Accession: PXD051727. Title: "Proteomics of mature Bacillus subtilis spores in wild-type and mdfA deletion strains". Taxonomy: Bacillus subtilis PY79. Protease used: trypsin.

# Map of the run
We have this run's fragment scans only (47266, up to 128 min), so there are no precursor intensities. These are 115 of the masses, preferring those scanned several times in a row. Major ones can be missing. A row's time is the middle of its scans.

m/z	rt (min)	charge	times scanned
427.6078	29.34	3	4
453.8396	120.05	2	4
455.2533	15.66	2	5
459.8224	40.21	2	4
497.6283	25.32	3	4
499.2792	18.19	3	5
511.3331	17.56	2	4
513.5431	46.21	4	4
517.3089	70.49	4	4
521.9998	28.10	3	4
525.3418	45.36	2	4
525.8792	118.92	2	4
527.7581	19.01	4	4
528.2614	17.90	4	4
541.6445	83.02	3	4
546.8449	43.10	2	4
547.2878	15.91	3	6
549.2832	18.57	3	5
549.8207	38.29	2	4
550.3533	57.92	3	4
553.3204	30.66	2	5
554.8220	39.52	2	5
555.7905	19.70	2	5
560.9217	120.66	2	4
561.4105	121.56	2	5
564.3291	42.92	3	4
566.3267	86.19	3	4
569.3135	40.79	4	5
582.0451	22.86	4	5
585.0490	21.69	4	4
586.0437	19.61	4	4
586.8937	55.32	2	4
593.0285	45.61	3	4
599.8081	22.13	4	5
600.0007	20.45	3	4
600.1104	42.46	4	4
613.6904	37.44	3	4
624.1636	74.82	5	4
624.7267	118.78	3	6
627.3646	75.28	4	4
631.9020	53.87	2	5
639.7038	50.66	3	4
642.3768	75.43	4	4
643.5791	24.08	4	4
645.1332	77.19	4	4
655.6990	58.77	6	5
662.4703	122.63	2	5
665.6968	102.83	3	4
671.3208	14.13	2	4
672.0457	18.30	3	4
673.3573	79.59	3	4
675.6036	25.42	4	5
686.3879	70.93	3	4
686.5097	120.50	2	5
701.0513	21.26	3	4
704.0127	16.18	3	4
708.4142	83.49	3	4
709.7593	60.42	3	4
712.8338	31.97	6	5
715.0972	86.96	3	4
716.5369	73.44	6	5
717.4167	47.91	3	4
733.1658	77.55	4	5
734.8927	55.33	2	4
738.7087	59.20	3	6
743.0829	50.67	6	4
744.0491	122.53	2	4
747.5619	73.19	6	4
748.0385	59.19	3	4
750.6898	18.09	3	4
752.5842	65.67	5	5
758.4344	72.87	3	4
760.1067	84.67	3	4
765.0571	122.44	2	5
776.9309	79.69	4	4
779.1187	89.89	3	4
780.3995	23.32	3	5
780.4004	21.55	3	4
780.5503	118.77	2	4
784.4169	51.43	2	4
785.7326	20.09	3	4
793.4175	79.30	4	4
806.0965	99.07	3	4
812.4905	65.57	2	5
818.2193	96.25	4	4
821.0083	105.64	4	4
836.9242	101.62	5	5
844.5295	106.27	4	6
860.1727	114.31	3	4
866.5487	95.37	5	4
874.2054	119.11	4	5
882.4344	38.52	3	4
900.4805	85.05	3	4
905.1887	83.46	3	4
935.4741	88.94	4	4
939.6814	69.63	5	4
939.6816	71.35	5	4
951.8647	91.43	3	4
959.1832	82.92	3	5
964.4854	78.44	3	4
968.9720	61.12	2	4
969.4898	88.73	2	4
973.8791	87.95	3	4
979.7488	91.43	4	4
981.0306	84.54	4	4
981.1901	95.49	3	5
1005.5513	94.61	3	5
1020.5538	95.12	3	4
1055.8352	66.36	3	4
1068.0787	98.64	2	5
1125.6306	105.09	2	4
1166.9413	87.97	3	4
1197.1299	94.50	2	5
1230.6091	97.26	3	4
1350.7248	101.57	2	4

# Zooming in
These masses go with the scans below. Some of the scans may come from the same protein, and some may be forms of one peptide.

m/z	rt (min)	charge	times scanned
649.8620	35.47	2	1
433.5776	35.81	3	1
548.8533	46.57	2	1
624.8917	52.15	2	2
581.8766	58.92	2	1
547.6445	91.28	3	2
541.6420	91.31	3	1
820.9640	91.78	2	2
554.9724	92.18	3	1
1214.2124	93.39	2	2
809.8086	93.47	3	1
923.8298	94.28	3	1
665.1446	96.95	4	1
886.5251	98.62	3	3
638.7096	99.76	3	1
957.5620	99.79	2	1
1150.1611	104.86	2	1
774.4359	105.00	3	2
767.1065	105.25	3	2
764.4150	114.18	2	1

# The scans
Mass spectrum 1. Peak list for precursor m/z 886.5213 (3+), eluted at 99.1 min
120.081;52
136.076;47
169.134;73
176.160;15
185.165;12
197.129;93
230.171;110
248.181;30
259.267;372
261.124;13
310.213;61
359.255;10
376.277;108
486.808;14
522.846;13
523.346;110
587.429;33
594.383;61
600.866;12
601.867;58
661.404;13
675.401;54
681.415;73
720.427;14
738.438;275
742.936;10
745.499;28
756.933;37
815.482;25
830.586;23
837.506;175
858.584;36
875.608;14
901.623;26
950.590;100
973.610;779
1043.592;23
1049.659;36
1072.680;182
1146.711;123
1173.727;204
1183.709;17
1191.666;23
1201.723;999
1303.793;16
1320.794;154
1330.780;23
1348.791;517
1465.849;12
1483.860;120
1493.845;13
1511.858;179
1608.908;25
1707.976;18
Annotated peaks: y1 +K[TMT6plex] 376.28; y2 +F 523.35; y3 +A 594.38; y4 +S 681.42; y5 +G 738.44; y6 +V 837.51; y7 +L 950.59; y8 +V 1049.66; y9 +P 1146.71; b1 +[TMT6plex]-K[TMT6plex] 587.43; b3 +GT 745.50; b4 +L 858.58; b5 +N[Deamidated] 973.61; b6 +V 1072.68; b7 +E 1201.72; b8 +F 1348.79; b9 +Y 1511.86; b10 +P 1608.91; b11 +V 1707.98; y5-18 720.43; b7-18 1183.71; b8-18 1330.78; b9-18 1493.85; a4 830.59; a7 1173.73; a8 1320.79; a9 1483.86; internal PV-28 169.13; internal PV 197.13; internal YP 261.12; internal PVL 310.21; imm. F 120.08; imm. Y 136.08; intact tag 230.17
Putative peptide: [TMT6plex]-K[TMT6plex]GTLN[Deamidated]VEFYPVLVGSAFK[TMT6plex]
Estimated confidence: high
From: Elongation factor G (fusA, P80868)

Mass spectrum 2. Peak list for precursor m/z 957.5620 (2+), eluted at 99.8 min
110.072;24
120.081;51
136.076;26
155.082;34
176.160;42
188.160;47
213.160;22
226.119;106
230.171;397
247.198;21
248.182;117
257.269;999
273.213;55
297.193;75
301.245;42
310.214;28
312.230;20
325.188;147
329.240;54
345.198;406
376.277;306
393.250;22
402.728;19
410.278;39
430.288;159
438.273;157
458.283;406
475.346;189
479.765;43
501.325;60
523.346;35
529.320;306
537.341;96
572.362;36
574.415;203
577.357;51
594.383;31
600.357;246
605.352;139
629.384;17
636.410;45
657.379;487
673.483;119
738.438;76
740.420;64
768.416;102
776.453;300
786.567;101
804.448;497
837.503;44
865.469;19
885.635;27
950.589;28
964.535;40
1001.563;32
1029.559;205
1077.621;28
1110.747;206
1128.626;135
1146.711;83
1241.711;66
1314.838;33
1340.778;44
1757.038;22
Against scan 1, the neutral mass is about 743.43 Da lighter. Recurring here: that scan's y1, y2, y3, y5, y6, y7 and y9. Moved by the same mass: that scan's b6 to 329.24 (b1 here), b7 to 458.28 (b2 here), b8 to 605.35 (b3 here), b9 to 768.42 (b4 here), b10 to 865.47 (b5 here).
Annotated peaks: y1 +K[TMT6plex] 376.28; y2 +F 523.35; y3 +A 594.38; y5 +GS 738.44; y6 +V 837.50; y7 +L 950.59; y9 +PV 1146.71; b1 +[TMT6plex]-V 329.24; b2 +E 458.28; b3 +F 605.35; b4 +Y 768.42; b5 +P 865.47; b6 +V 964.54; b7 +L 1077.62; a1 301.25; a2 430.29; a3 577.36; a4 740.42; internal PVL 310.21; internal VLV 312.23; imm. F 120.08; imm. Y 136.08; intact tag 230.17
Putative peptide: [TMT6plex]-VEFYPVLVGSAFK[TMT6plex]
Estimated confidence: high
From: Elongation factor G (fusA, P80868)

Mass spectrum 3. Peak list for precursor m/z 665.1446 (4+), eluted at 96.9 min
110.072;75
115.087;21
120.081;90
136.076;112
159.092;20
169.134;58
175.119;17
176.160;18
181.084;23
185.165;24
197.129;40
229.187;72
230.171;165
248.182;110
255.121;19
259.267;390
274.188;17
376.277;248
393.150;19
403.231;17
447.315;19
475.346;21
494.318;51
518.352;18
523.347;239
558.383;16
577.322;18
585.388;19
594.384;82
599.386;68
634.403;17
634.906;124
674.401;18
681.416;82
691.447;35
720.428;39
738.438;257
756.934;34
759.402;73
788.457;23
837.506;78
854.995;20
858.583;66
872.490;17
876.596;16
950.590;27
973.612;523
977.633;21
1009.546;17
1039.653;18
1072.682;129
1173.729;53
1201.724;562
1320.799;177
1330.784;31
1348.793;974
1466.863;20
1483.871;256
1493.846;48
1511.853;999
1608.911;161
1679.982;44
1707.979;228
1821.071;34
Same neutral mass as scan 1, at another charge, but 2 min earlier. The peaks in common include scan 1's b11, y1, y2, y3, y4, y5, y6 and y7.
Annotated peaks: y1 +K[TMT6plex] 376.28; y2 +F 523.35; y3 +A 594.38; y4 +S 681.42; y5 +G 738.44; y6 +V 837.51; y7 +L 950.59; b4 858.58; b5 +N[Deamidated] 973.61; b6 +V 1072.68; b7 +E 1201.72; b8 +F 1348.79; b9 +Y 1511.85; b10 +P 1608.91; b11 +V 1707.98; b12 +L 1821.07; y5-18 720.43; b8-18 1330.78; b9-18 1493.85; a7 1173.73; a8 1320.80; a9 1483.87; a11 1679.98; internal PV-28 169.13; internal PV 197.13; imm. F 120.08; imm. Y 136.08; intact tag 230.17
Putative peptide: [TMT6plex]-K[TMT6plex]GTLN[Deamidated]VEFYPVLVGSAFK[TMT6plex]
Estimated confidence: high
From: Elongation factor G (fusA, P80868)

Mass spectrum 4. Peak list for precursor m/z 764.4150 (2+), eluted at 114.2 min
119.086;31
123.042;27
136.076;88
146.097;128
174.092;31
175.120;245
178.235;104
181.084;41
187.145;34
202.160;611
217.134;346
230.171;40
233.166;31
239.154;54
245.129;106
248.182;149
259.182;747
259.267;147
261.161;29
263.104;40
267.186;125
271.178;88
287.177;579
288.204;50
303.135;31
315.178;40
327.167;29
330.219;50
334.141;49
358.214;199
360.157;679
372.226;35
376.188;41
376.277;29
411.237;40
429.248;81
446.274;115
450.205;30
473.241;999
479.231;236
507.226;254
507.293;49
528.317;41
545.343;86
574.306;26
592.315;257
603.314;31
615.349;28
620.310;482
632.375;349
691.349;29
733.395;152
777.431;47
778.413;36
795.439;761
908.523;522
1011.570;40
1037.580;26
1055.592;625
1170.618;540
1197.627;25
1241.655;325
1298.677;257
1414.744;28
Annotated peaks: y1 +R 175.12; y2 +L 288.20; y4 +GT 446.27; y5 +V 545.34; y6 +S 632.38; y7 +Y 795.44; y8 +L 908.52; y9 +F 1055.59; y10 +D 1170.62; y11 +A 1241.66; y2-17 271.18; y3-17 372.23; y4-17 429.25; y5-17 528.32; y6-17 615.35; y7-18 777.43; y7-17 778.41; y9-18 1037.58; internal ADF 334.14; internal DFL 376.19; imm. Y 136.08; intact tag 230.17
Putative peptide: [TMT6plex]-GADFLYSVGTLR
Estimated confidence: fairly high
From: Elongation factor G (fusA, P80868)

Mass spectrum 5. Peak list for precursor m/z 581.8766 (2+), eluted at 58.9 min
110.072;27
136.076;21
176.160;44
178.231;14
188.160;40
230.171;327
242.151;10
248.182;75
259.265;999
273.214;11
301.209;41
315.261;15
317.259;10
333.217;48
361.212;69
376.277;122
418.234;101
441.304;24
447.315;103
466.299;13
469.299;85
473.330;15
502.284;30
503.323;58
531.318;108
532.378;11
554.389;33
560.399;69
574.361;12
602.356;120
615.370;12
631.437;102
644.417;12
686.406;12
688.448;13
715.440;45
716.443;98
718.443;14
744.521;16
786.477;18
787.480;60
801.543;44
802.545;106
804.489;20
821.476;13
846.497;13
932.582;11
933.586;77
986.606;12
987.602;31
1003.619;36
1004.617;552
Annotated peaks: y1 +K[TMT6plex] 376.28; y2 +A 447.32; y3 +L 560.40; y4 +A 631.44; y5 +I 744.52; y6 +G 801.54; b1 +[TMT6plex]-M 361.21; b2 +G 418.23; b3 +I 531.32; b4 +A 602.36; b5 +L 715.44; b6 +A 786.48; a1 333.22; a3 503.32; a4 574.36; internal GIA 242.15; intact tag 230.17; b5 isotope 716.44; b6 isotope 787.48; y6 isotope 802.55
Putative peptide: [TMT6plex]-MGIALAK[TMT6plex] picked at isotope +1
Estimated confidence: high
From: Elongation factor G (fusA, P80868)

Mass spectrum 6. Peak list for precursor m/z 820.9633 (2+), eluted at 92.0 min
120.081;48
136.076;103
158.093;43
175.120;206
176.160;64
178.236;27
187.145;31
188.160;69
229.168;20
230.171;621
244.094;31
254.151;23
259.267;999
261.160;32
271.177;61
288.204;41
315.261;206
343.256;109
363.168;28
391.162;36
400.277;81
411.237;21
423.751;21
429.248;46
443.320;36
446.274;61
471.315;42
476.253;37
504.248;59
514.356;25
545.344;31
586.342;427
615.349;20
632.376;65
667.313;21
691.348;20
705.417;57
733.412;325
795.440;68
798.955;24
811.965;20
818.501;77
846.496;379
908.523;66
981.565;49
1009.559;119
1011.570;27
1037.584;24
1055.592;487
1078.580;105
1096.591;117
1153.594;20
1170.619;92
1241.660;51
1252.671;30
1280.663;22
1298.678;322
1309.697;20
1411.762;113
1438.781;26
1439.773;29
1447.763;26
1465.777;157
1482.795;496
Relative to scan 4, this peptide measures about 113.10 Da heavier. Recurring here: scan 4's y4, y5, y6, y7, y8, y9, y10 and y11.
Annotated peaks: y1 +R 175.12; y2 +L 288.20; y4 +GT 446.27; y5 +V 545.34; y6 +S 632.38; y7 +Y 795.44; y8 +L 908.52; y9 +F 1055.59; y10 +D 1170.62; y11 +A 1241.66; y12 +G 1298.68; b1 +[TMT6plex]-I 343.26; b2 +G 400.28; b3 +A 471.32; b4 +D 586.34; b5 +F 733.41; b6 +L 846.50; b7 +Y 1009.56; b8 +S 1096.59; y1-17 158.09; y2-17 271.18; y4-17 429.25; y6-17 615.35; y9-18 1037.58; y10-17 1153.59; y12-18 1280.66; b8-18 1078.58; a1 315.26; a3 443.32; a5 705.42; a6 818.50; a7 981.57; parent-18^2+ 811.97; internal GAD 244.09; internal FL 261.16; internal GADF 391.16; imm. F 120.08; imm. Y 136.08; intact tag 230.17
Putative peptide: [TMT6plex]-IGADFLYSVGTLR
Estimated confidence: high
From: Elongation factor G (fusA, P80868)

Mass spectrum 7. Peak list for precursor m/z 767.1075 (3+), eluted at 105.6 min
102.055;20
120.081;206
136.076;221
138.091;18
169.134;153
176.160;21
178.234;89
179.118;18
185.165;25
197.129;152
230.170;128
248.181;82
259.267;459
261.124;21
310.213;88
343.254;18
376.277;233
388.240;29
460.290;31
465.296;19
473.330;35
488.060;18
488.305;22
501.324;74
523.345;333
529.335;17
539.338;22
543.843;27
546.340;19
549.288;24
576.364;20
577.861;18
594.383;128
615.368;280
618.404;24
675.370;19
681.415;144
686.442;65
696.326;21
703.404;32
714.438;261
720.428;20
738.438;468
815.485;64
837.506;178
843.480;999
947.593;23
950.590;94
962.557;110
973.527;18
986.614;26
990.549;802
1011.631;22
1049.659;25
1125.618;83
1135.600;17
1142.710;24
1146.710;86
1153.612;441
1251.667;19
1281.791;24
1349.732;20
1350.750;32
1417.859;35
Against scan 2, the neutral mass is about 385.19 Da heavier. The peaks in common include that scan's y1, y2, y3, y5, y6, y7 and y9. Moved by the same mass: that scan's b1 to 714.44 (b5 here), b2 to 843.48 (b6 here), b3 to 990.55 (b7 here), b4 to 1153.61 (b8 here), b6 to 1349.73 (b10 here).
Annotated peaks: y1 +K[TMT6plex] 376.28; y2 +F 523.35; y3 +A 594.38; y4 +S 681.42; y5 +G 738.44; y6 +V 837.51; y7 +L 950.59; y8 +V 1049.66; y9 +P 1146.71; b2 +[TMT6plex]-GT 388.24; b3 +L 501.32; b4 +N 615.37; b5 +V 714.44; b6 +E 843.48; b7 +F 990.55; b8 +Y 1153.61; b10 +PV 1349.73; y5-18 720.43; b7-17 973.53; b8-18 1135.60; a3 473.33; a5 686.44; a6 815.49; a7 962.56; a8 1125.62; internal PV-28 169.13; internal PV 197.13; internal YP 261.12; internal PVL 310.21; imm. E 102.06; imm. F 120.08; imm. Y 136.08; intact tag 230.17
Putative peptide: [TMT6plex]-GTLNVEFYPVLVGSAFK[TMT6plex]
Estimated confidence: high
From: Elongation factor G (fusA, P80868)

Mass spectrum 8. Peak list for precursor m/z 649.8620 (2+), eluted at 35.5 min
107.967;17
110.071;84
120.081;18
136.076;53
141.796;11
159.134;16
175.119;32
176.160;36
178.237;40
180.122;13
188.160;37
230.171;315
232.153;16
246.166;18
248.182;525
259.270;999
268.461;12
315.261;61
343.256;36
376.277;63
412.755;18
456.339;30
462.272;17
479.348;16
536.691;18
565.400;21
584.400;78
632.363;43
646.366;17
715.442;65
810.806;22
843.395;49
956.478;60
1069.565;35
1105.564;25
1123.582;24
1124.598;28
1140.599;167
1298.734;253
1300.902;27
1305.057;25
Annotated peaks: y1 +R 175.12; y7 843.40; y8 +L 956.48; b1 +[TMT6plex]-I 343.26; b2 +L 456.34; b3 +Q 584.40; b4 +M 715.44; b6^2+ +HA 462.27; a1 315.26; parent 1298.73; imm. H 110.07; intact tag 230.17
Putative peptide: [TMT6plex]-ILQMHANSR
Estimated confidence: high
From: Elongation factor G (fusA, P80868)

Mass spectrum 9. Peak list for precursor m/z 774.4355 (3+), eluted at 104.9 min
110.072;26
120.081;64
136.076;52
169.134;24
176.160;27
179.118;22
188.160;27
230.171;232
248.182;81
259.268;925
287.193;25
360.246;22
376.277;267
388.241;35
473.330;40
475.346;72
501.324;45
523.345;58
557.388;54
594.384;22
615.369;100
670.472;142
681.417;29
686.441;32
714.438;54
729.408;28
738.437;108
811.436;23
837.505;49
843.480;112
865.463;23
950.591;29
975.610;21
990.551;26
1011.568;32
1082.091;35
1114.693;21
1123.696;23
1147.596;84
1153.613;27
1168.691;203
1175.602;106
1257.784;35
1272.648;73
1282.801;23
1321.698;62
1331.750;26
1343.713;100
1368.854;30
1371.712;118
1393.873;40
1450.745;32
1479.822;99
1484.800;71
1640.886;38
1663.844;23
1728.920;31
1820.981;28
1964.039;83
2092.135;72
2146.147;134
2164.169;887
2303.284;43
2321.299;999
Annotated peaks: none
Putative peptide: not identified

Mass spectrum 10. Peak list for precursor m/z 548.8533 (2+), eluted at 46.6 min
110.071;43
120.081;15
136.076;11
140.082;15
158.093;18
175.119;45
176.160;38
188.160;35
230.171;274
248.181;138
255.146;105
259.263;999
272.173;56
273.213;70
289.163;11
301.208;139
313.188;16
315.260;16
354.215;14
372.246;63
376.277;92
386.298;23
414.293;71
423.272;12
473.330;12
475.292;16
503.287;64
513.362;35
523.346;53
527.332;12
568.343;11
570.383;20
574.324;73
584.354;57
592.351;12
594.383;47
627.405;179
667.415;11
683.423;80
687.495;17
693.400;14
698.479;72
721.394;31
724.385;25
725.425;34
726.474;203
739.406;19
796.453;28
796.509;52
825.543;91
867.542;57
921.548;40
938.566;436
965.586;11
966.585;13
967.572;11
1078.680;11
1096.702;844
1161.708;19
Annotated peaks: y1 +R 175.12; y2 +P 272.17; y5 +GVV 527.33; y6 +G 584.35; y7 +V 683.42; y8 +I 796.51; b1 +[TMT6plex]-A 301.21; b2 +I 414.29; b3 +V 513.36; b4 +G 570.38; b5 +G 627.41; b6 +V 726.47; b7 +V 825.54; y1-17 158.09; y2-17 255.15; y3-17 354.22; a1 273.21; a2 386.30; a6 698.48; parent 1096.70; internal VGGV 313.19; intact tag 230.17
Putative peptide: [TMT6plex]-AIVGGVVPR
Estimated confidence: high
From: Elongation factor G (fusA, P80868)

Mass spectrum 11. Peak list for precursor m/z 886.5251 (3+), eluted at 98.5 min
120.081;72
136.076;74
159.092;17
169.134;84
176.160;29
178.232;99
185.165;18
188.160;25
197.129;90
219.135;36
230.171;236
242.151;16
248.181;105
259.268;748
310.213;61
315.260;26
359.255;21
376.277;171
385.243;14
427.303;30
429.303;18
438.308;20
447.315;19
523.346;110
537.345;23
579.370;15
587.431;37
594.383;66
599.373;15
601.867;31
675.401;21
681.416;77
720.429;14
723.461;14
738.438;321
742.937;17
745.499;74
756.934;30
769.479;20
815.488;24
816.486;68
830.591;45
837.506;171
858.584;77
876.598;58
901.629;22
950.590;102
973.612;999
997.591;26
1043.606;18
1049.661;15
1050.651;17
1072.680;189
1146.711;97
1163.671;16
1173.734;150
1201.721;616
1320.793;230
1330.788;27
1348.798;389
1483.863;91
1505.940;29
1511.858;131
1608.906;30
Same neutral mass as scan 3, at another charge, but 2 min later. Shared peaks include that scan's b10, y1, y2, y3, y4, y5, y6 and y7.
Annotated peaks: y1 +K[TMT6plex] 376.28; y2 +F 523.35; y3 +A 594.38; y4 +S 681.42; y5 +G 738.44; y6 +V 837.51; y7 +L 950.59; y8 +V 1049.66; y9 +P 1146.71; b1 +[TMT6plex]-K[TMT6plex] 587.43; b3 +GT 745.50; b4 +L 858.58; b5 +N[Deamidated] 973.61; b6 +V 1072.68; b7 +E 1201.72; b8 +F 1348.80; b9 +Y 1511.86; b10 +P 1608.91; y1-17 359.26; y5-18 720.43; b8-18 1330.79; a4 830.59; a7 1173.73; a8 1320.79; a9 1483.86; internal PV-28 169.13; internal PV 197.13; internal PVL 310.21; imm. F 120.08; imm. Y 136.08; intact tag 230.17
Putative peptide: [TMT6plex]-K[TMT6plex]GTLN[Deamidated]VEFYPVLVGSAFK[TMT6plex]
Estimated confidence: high
From: Elongation factor G (fusA, P80868)

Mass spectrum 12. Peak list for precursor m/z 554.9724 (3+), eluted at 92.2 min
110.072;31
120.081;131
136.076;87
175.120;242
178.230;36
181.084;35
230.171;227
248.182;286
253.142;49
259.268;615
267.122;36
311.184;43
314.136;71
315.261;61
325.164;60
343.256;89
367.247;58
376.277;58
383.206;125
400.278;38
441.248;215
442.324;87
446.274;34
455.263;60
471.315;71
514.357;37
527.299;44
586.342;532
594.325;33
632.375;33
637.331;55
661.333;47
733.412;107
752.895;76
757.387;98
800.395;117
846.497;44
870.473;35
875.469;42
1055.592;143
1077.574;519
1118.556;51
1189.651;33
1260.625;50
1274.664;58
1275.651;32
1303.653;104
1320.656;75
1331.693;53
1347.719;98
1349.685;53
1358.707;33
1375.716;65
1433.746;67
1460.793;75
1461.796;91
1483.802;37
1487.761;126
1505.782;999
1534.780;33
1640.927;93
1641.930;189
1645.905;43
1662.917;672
Annotated peaks: none
Putative peptide: unknown

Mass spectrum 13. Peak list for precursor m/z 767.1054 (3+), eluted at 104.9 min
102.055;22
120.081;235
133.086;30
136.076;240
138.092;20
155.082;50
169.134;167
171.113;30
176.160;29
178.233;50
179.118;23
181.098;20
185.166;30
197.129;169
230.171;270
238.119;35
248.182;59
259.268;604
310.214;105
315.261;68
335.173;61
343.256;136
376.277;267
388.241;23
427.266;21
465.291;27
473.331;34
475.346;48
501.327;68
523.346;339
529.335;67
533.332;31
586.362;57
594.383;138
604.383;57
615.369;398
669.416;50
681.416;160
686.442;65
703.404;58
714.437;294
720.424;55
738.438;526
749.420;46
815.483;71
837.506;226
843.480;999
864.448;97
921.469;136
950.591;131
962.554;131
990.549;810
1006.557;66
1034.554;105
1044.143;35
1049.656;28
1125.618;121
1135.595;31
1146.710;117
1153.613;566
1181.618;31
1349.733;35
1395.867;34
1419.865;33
Same precursor as scan 7. Shared peaks include that scan's y2, y3, y4, y5, y6, y7, y8 and y9.
Annotated peaks: y1 +K[TMT6plex] 376.28; y2 +F 523.35; y3 +A 594.38; y4 +S 681.42; y5 +G 738.44; y6 +V 837.51; y7 +L 950.59; y8 +V 1049.66; y9 +P 1146.71; b2 +[TMT6plex]-GT 388.24; b3 +L 501.33; b4 +N 615.37; b5 +V 714.44; b6 +E 843.48; b7 +F 990.55; b8 +Y 1153.61; b10 +PV 1349.73; y5-18 720.42; b8-18 1135.60; a3 473.33; a5 686.44; a6 815.48; a7 962.55; a8 1125.62; internal PV-28 169.13; internal PV 197.13; internal PVL 310.21; imm. E 102.06; imm. F 120.08; imm. Y 136.08; intact tag 230.17
Putative peptide: [TMT6plex]-GTLNVEFYPVLVGSAFK[TMT6plex]
Estimated confidence: high
From: Elongation factor G (fusA, P80868)

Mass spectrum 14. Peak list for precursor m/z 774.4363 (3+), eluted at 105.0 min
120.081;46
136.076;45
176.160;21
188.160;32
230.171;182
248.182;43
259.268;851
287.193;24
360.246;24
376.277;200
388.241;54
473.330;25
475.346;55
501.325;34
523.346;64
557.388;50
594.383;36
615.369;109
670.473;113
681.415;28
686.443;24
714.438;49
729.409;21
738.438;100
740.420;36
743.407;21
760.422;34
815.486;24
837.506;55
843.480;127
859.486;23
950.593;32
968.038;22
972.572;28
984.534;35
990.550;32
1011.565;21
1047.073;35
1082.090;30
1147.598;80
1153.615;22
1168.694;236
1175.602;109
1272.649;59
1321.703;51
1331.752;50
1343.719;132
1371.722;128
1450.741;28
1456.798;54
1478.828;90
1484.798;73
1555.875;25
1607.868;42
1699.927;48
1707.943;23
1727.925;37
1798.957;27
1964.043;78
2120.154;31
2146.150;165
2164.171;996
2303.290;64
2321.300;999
Annotated peaks: none
Putative peptide: unassigned

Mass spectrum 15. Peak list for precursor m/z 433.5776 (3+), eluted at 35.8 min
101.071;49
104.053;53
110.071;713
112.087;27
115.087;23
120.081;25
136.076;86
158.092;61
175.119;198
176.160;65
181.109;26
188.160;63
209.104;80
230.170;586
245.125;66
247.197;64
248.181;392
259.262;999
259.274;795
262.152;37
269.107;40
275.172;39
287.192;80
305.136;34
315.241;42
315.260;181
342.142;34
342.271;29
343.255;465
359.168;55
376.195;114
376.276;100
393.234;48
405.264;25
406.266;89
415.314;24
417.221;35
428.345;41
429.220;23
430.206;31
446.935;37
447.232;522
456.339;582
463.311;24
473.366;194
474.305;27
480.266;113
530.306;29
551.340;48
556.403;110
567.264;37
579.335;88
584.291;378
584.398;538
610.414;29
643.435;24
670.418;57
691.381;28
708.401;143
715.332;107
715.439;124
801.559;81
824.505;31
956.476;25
The same neutral mass as scan 8, at another charge and at about the same time. Shared peaks include that scan's b1, b2, b3, b4, y1 and y8.
Annotated peaks: y1 +R 175.12; y2 +S 262.15; y3 +N 376.20; y4 +A 447.23; y5 +H 584.29; y6 +M 715.33; y8 +LQ 956.48; b1 +[TMT6plex]-I 343.26; b2 +L 456.34; b3 +Q 584.40; b4 +M 715.44; y1-17 158.09; y2-17 245.13; y3-17 359.17; y4-18 429.22; y4-17 430.21; y5-17 567.26; a1 315.26; a2 428.35; a3 556.40; internal HA-28 181.11; internal HA 209.10; internal MH 269.11; imm. Q 101.07; imm. M 104.05; imm. H 110.07; imm. R-17 112.09; intact tag 230.17
Putative peptide: [TMT6plex]-ILQMHANSR
Estimated confidence: high
From: Elongation factor G (fusA, P80868)

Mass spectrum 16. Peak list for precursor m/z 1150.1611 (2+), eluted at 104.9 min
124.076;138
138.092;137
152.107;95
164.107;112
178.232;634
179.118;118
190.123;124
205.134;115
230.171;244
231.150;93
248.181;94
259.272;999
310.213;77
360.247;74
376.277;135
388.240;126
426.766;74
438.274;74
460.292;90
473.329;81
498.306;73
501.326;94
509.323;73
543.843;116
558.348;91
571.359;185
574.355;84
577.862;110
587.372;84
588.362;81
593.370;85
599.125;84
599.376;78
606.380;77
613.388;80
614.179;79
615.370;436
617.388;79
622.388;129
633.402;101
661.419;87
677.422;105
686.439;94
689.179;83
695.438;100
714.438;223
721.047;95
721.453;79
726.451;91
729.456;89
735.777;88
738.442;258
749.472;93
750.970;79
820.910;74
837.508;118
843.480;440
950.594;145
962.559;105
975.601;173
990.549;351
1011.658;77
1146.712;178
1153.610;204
Same neutral mass as scan 7, at another charge. Recurring here: that scan's b6, b7, b8, y1, y5, y6, y7 and y9.
Annotated peaks: y1 +K[TMT6plex] 376.28; y5 738.44; y6 +V 837.51; y7 +L 950.59; y9 +PV 1146.71; b2 +[TMT6plex]-GT 388.24; b3 +L 501.33; b4 +N 615.37; b5 +V 714.44; b6 +E 843.48; b7 +F 990.55; b8 +Y 1153.61; a2 360.25; a3 473.33; a4 587.37; a5 686.44; a7 962.56; internal PVL 310.21; intact tag 230.17
Putative peptide: [TMT6plex]-GTLNVEFYPVLVGSAFK[TMT6plex]
Estimated confidence: high
From: Elongation factor G (fusA, P80868)

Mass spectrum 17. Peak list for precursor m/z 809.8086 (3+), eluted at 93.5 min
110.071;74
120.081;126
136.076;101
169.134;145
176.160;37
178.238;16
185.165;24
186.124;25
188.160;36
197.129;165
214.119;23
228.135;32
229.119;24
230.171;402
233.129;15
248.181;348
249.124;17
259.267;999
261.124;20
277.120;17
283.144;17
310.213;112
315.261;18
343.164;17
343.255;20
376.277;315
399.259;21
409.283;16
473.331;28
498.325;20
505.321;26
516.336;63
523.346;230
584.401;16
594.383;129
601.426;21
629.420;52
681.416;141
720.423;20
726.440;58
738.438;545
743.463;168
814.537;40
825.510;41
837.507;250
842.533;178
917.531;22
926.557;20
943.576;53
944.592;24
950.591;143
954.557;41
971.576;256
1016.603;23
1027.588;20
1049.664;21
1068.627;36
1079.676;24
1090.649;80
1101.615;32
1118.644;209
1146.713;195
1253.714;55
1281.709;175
Against scan 16, this peptide measures about 128.10 Da heavier. Recurring here: scan 16's y1, y5, y6, y7 and y9. Moved by the same mass: that scan's b2 to 516.34 (b3 here), b3 to 629.42 (b4 here), b4 to 743.46 (b5 here), b5 to 842.53 (b6 here), b6 to 971.58 (b7 here).
Annotated peaks: y1 +K[TMT6plex] 376.28; y2 +F 523.35; y3 +A 594.38; y4 +S 681.42; y5 +G 738.44; y6 +V 837.51; y7 +L 950.59; y8 +V 1049.66; y9 +P 1146.71; b3 +K[TMT6plex]GT 516.34; b4 +L 629.42; b5 +N 743.46; b6 +V 842.53; b7 +E 971.58; b8 +F 1118.64; b9 +Y 1281.71; b15^2+ 917.53; y5-18 720.42; b3-18 498.33; b5-17 726.44; b6-17 825.51; b7-17 954.56; b8-17 1101.62; a4 601.43; a6 814.54; a7 943.58; a8 1090.65; a9 1253.71; internal PV-28 169.13; internal NV-28 186.12; internal PV 197.13; internal NV 214.12; internal LN 228.14; internal VE 229.12; internal YP-28 233.13; internal EF-28 249.12; internal YP 261.12; internal EF 277.12; internal PVL 310.21; internal NVE 343.16; internal PVLV 409.28; imm. F 120.08; imm. Y 136.08; intact tag 230.17
Putative peptide: K[TMT6plex]GTLNVEFYPVLVGSAFK[TMT6plex]
Estimated confidence: medium
Runners-up: [TMT6plex]-KGTLNVEFYPVLVGSAFK[TMT6plex], very low
From: Elongation factor G (fusA, P80868)

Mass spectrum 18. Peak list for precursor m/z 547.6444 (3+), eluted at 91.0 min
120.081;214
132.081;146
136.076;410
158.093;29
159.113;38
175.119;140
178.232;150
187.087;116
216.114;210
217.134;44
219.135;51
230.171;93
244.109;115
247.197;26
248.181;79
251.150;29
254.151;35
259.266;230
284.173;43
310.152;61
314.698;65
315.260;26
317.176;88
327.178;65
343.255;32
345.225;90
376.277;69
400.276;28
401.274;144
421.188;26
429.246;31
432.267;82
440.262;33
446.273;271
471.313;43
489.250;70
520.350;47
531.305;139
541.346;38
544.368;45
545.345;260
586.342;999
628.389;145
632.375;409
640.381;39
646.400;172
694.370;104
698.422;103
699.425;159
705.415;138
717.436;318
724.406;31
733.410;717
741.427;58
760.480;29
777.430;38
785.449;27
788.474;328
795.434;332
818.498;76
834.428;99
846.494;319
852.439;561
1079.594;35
The same neutral mass as scan 6, at another charge. The peaks in common include scan 6's b4, b5, b6, y1, y4, y5, y6 and y7.
Annotated peaks: y1 +R 175.12; y4 +GTL 446.27; y5 +V 545.35; y6 +S 632.38; y7 +Y 795.43; b1 +[TMT6plex]-I 343.26; b2 +G 400.28; b3 +A 471.31; b4 +D 586.34; b5 +F 733.41; b6 +L 846.49; y1-17 158.09; y4-17 429.25; y7-18 777.43; a1 315.26; a5 705.42; a6 818.50; imm. F 120.08; imm. Y 136.08; intact tag 230.17
Putative peptide: [TMT6plex]-IGADFLYSVGTLR
Estimated confidence: high
From: Elongation factor G (fusA, P80868)

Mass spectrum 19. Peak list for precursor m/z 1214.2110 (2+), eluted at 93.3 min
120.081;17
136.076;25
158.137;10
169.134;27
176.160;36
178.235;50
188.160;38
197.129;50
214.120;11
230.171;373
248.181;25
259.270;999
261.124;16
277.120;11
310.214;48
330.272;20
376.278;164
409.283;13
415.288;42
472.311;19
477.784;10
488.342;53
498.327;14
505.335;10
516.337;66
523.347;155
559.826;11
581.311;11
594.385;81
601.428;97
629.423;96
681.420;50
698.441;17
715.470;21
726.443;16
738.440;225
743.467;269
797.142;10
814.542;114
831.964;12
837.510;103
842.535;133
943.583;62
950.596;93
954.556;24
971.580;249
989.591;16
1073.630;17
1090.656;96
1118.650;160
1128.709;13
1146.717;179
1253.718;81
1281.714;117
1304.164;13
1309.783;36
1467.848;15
Compared with scan 16, the neutral mass is about 128.10 Da heavier. The peaks in common include scan 16's y1, y5, y6, y7 and y9. Moved by the same mass: that scan's b2 to 516.34 (b3 here), b3 to 629.42 (b4 here), b4 to 743.47 (b5 here), b5 to 842.54 (b6 here), b6 to 971.58 (b7 here).
Annotated peaks: y1 +K[TMT6plex] 376.28; y2 +F 523.35; y3 +A 594.39; y4 +S 681.42; y5 +G 738.44; y6 +V 837.51; y7 +L 950.60; y9 +PV 1146.72; y10 +Y 1309.78; b2 +K[TMT6plex]G 415.29; b3 +T 516.34; b4 +L 629.42; b5 +N 743.47; b6 +V 842.54; b7 +E 971.58; b8 +F 1118.65; b9 +Y 1281.71; y2-18 505.34; y9-18 1128.71; b3-18 498.33; b5-17 726.44; b7-17 954.56; a1 330.27; a3 488.34; a4 601.43; a5 715.47; a6 814.54; a7 943.58; a8 1090.66; a9 1253.72; internal PV-28 169.13; internal PV 197.13; internal NV 214.12; internal YP 261.12; internal EF 277.12; internal PVL 310.21; internal PVLV 409.28; imm. F 120.08; imm. Y 136.08; intact tag 230.17
Putative peptide: K[TMT6plex]GTLNVEFYPVLVGSAFK[TMT6plex]
Estimated confidence: medium
Runners-up: [TMT6plex]-KGTLNVEFYPVLVGSAFK[TMT6plex], very low
From: Elongation factor G (fusA, P80868)

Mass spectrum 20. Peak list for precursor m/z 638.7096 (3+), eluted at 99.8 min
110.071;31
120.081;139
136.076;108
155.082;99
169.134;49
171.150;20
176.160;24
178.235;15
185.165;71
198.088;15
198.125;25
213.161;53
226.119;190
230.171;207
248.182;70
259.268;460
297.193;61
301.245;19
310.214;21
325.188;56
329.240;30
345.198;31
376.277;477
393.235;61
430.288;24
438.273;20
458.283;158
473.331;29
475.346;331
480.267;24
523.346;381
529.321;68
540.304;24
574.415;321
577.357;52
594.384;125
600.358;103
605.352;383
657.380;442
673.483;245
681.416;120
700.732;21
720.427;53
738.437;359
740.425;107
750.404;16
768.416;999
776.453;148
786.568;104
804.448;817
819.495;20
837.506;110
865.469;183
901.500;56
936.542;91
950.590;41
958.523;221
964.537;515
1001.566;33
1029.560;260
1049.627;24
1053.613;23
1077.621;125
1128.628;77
The same neutral mass as scan 2, in a different charge state and at about the same time. Recurring here: scan 2's b6, b7, y1, y2, y3, y5, y6 and y7.
Annotated peaks: y1 +K[TMT6plex] 376.28; y2 +F 523.35; y3 +A 594.38; y4 +S 681.42; y5 +G 738.44; y6 +V 837.51; y7 +L 950.59; b1 +[TMT6plex]-V 329.24; b2 +E 458.28; b3 +F 605.35; b4 +Y 768.42; b5 +P 865.47; b6 +V 964.54; b7 +L 1077.62; y5-18 720.43; y6-18 819.50; b4-18 750.40; a1 301.25; a2 430.29; a3 577.36; a4 740.43; a6 936.54; a7 1049.63; internal VL-28 185.17; internal VL 213.16; internal PVL 310.21; imm. F 120.08; imm. Y 136.08; intact tag 230.17
Putative peptide: [TMT6plex]-VEFYPVLVGSAFK[TMT6plex]
Estimated confidence: high
From: Elongation factor G (fusA, P80868)

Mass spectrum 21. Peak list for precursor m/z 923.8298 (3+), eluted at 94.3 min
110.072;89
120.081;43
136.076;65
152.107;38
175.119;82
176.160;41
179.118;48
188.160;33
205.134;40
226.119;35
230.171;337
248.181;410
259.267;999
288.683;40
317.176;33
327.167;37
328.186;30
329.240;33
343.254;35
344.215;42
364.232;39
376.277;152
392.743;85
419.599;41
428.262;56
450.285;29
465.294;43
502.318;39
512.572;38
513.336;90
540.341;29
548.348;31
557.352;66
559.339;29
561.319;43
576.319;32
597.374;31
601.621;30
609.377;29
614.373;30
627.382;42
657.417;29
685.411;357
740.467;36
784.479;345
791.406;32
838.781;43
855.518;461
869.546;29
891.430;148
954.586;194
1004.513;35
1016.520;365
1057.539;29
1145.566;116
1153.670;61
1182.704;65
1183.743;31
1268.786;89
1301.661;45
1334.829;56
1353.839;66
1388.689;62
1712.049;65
Annotated peaks: y1 +R 175.12; y4 +TVW 561.32; y6 +TE 791.41; y8 +PQ 1016.52; y9 +E 1145.57; y11 +GV 1301.66; y12 +S 1388.69; b1 +[TMT6plex]-V 329.24; b3 +LD 557.35; b4 +G 614.37; b5 +A 685.41; b6 +V 784.48; b7 +A 855.52; b8 +V 954.59; b10 +LD 1182.70; a5 657.42; internal PQT 327.17; internal VLD 328.19; intact tag 230.17
Putative peptide: [TMT6plex]-VLDGAVAVLDAQSGVEPQTETVWR
Estimated confidence: high
From: Elongation factor G (fusA, P80868)

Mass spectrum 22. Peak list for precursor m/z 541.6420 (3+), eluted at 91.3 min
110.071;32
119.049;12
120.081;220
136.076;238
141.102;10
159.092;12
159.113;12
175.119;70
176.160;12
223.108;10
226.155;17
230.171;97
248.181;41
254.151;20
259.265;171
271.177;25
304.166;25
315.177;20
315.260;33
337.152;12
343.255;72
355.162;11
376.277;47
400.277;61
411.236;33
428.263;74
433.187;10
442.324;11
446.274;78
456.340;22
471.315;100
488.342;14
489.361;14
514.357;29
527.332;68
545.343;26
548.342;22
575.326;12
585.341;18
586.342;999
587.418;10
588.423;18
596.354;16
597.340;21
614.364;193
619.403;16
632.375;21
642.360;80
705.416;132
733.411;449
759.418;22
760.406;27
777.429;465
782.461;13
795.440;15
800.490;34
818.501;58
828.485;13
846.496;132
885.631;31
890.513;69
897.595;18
Annotated peaks: y1 +R 175.12; y4 +GT[Dehydrated]L 428.26; y5 +V 527.33; y6 +S 614.36; y7 +Y 777.43; y8 +L 890.51; b1 +[TMT6plex]-I 343.26; b2 +G 400.28; b3 +A 471.32; b4 +D 586.34; b5 +F 733.41; b6 +L 846.50; y2-17 271.18; y4-17 411.24; y6-18 596.35; y6-17 597.34; y7-18 759.42; y7-17 760.41; b6-18 828.49; a1 315.26; a5 705.42; a6 818.50; internal GT[Dehydrated]L 254.15; imm. F 120.08; imm. Y 136.08; intact tag 230.17
Putative peptide: [TMT6plex]-IGADFLYSVGT[Dehydrated]LR
Estimated confidence: low
Runners-up: [TMT6plex]-IGADFLYS[Dehydrated]VGTLR, low
From: Elongation factor G (fusA, P80868)

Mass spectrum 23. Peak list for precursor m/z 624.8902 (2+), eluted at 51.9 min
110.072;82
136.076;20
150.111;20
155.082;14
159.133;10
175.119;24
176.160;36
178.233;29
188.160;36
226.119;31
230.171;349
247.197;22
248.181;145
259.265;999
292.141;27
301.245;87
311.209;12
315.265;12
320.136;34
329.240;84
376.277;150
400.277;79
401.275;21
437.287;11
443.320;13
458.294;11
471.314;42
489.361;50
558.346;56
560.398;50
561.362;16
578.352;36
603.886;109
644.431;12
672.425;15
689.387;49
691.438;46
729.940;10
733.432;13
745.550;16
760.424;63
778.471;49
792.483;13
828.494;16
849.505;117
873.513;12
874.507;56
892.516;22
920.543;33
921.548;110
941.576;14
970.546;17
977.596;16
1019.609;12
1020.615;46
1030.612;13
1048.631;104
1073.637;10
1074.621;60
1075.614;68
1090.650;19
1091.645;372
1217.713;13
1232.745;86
Annotated peaks: y1 +K[TMT6plex] 376.28; y2 +L 489.36; y3 +A 560.40; y4 +M 691.44; y5 +S 778.47; y6 +A 849.51; y7 +A 920.54; b1 +[TMT6plex]-V 329.24; b2 +A 400.28; b3 +A 471.31; b4 +S 558.35; b5 +M 689.39; b6 +A 760.42; b7 +L 873.51; a1 301.25; a3 443.32; intact tag 230.17
Putative peptide: [TMT6plex]-VAASMALK[TMT6plex]
Estimated confidence: high
From: Elongation factor G (fusA, P80868)

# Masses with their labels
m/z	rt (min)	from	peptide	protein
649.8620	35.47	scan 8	[TMT6plex]-ILQMHANSR	fusA
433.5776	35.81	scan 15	[TMT6plex]-ILQMHANSR	fusA
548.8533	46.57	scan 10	[TMT6plex]-AIVGGVVPR	fusA
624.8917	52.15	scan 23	[TMT6plex]-VAASMALK[TMT6plex]	fusA
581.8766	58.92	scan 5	[TMT6plex]-MGIALAK[TMT6plex] picked at isotope +1	fusA
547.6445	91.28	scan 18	[TMT6plex]-IGADFLYSVGTLR	fusA
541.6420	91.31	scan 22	[TMT6plex]-IGADFLYSVGT[Dehydrated]LR (site uncertain)	fusA
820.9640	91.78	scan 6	[TMT6plex]-IGADFLYSVGTLR	fusA
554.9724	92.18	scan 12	unlabelled	-
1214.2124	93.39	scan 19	K[TMT6plex]GTLNVEFYPVLVGSAFK[TMT6plex] (site uncertain)	fusA
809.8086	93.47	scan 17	K[TMT6plex]GTLNVEFYPVLVGSAFK[TMT6plex] (site uncertain)	fusA
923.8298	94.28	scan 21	[TMT6plex]-VLDGAVAVLDAQSGVEPQTETVWR	fusA
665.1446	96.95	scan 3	[TMT6plex]-K[TMT6plex]GTLN[Deamidated]VEFYPVLVGSAFK[TMT6plex]	fusA
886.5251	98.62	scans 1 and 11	[TMT6plex]-K[TMT6plex]GTLN[Deamidated]VEFYPVLVGSAFK[TMT6plex]	fusA
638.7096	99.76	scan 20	[TMT6plex]-VEFYPVLVGSAFK[TMT6plex]	fusA
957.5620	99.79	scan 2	[TMT6plex]-VEFYPVLVGSAFK[TMT6plex]	fusA
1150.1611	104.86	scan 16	[TMT6plex]-GTLNVEFYPVLVGSAFK[TMT6plex]	fusA
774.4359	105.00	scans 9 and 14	unlabelled	-
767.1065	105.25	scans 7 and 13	[TMT6plex]-GTLNVEFYPVLVGSAFK[TMT6plex]	fusA
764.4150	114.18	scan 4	[TMT6plex]-GADFLYSVGTLR	fusA

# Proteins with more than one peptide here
- Scans 1, 2, 3, 4, 5, 6, 7, 8, 10, 11, 13, 15, 16, 17, 18, 19, 20, 21, 22 and 23: 10 peptides of Elongation factor G (fusA, P80868). These scans cover residues 98-121, 140-152, 246-263, 354-362, 422-428, 526-534 and 582-589 of its 692 residues.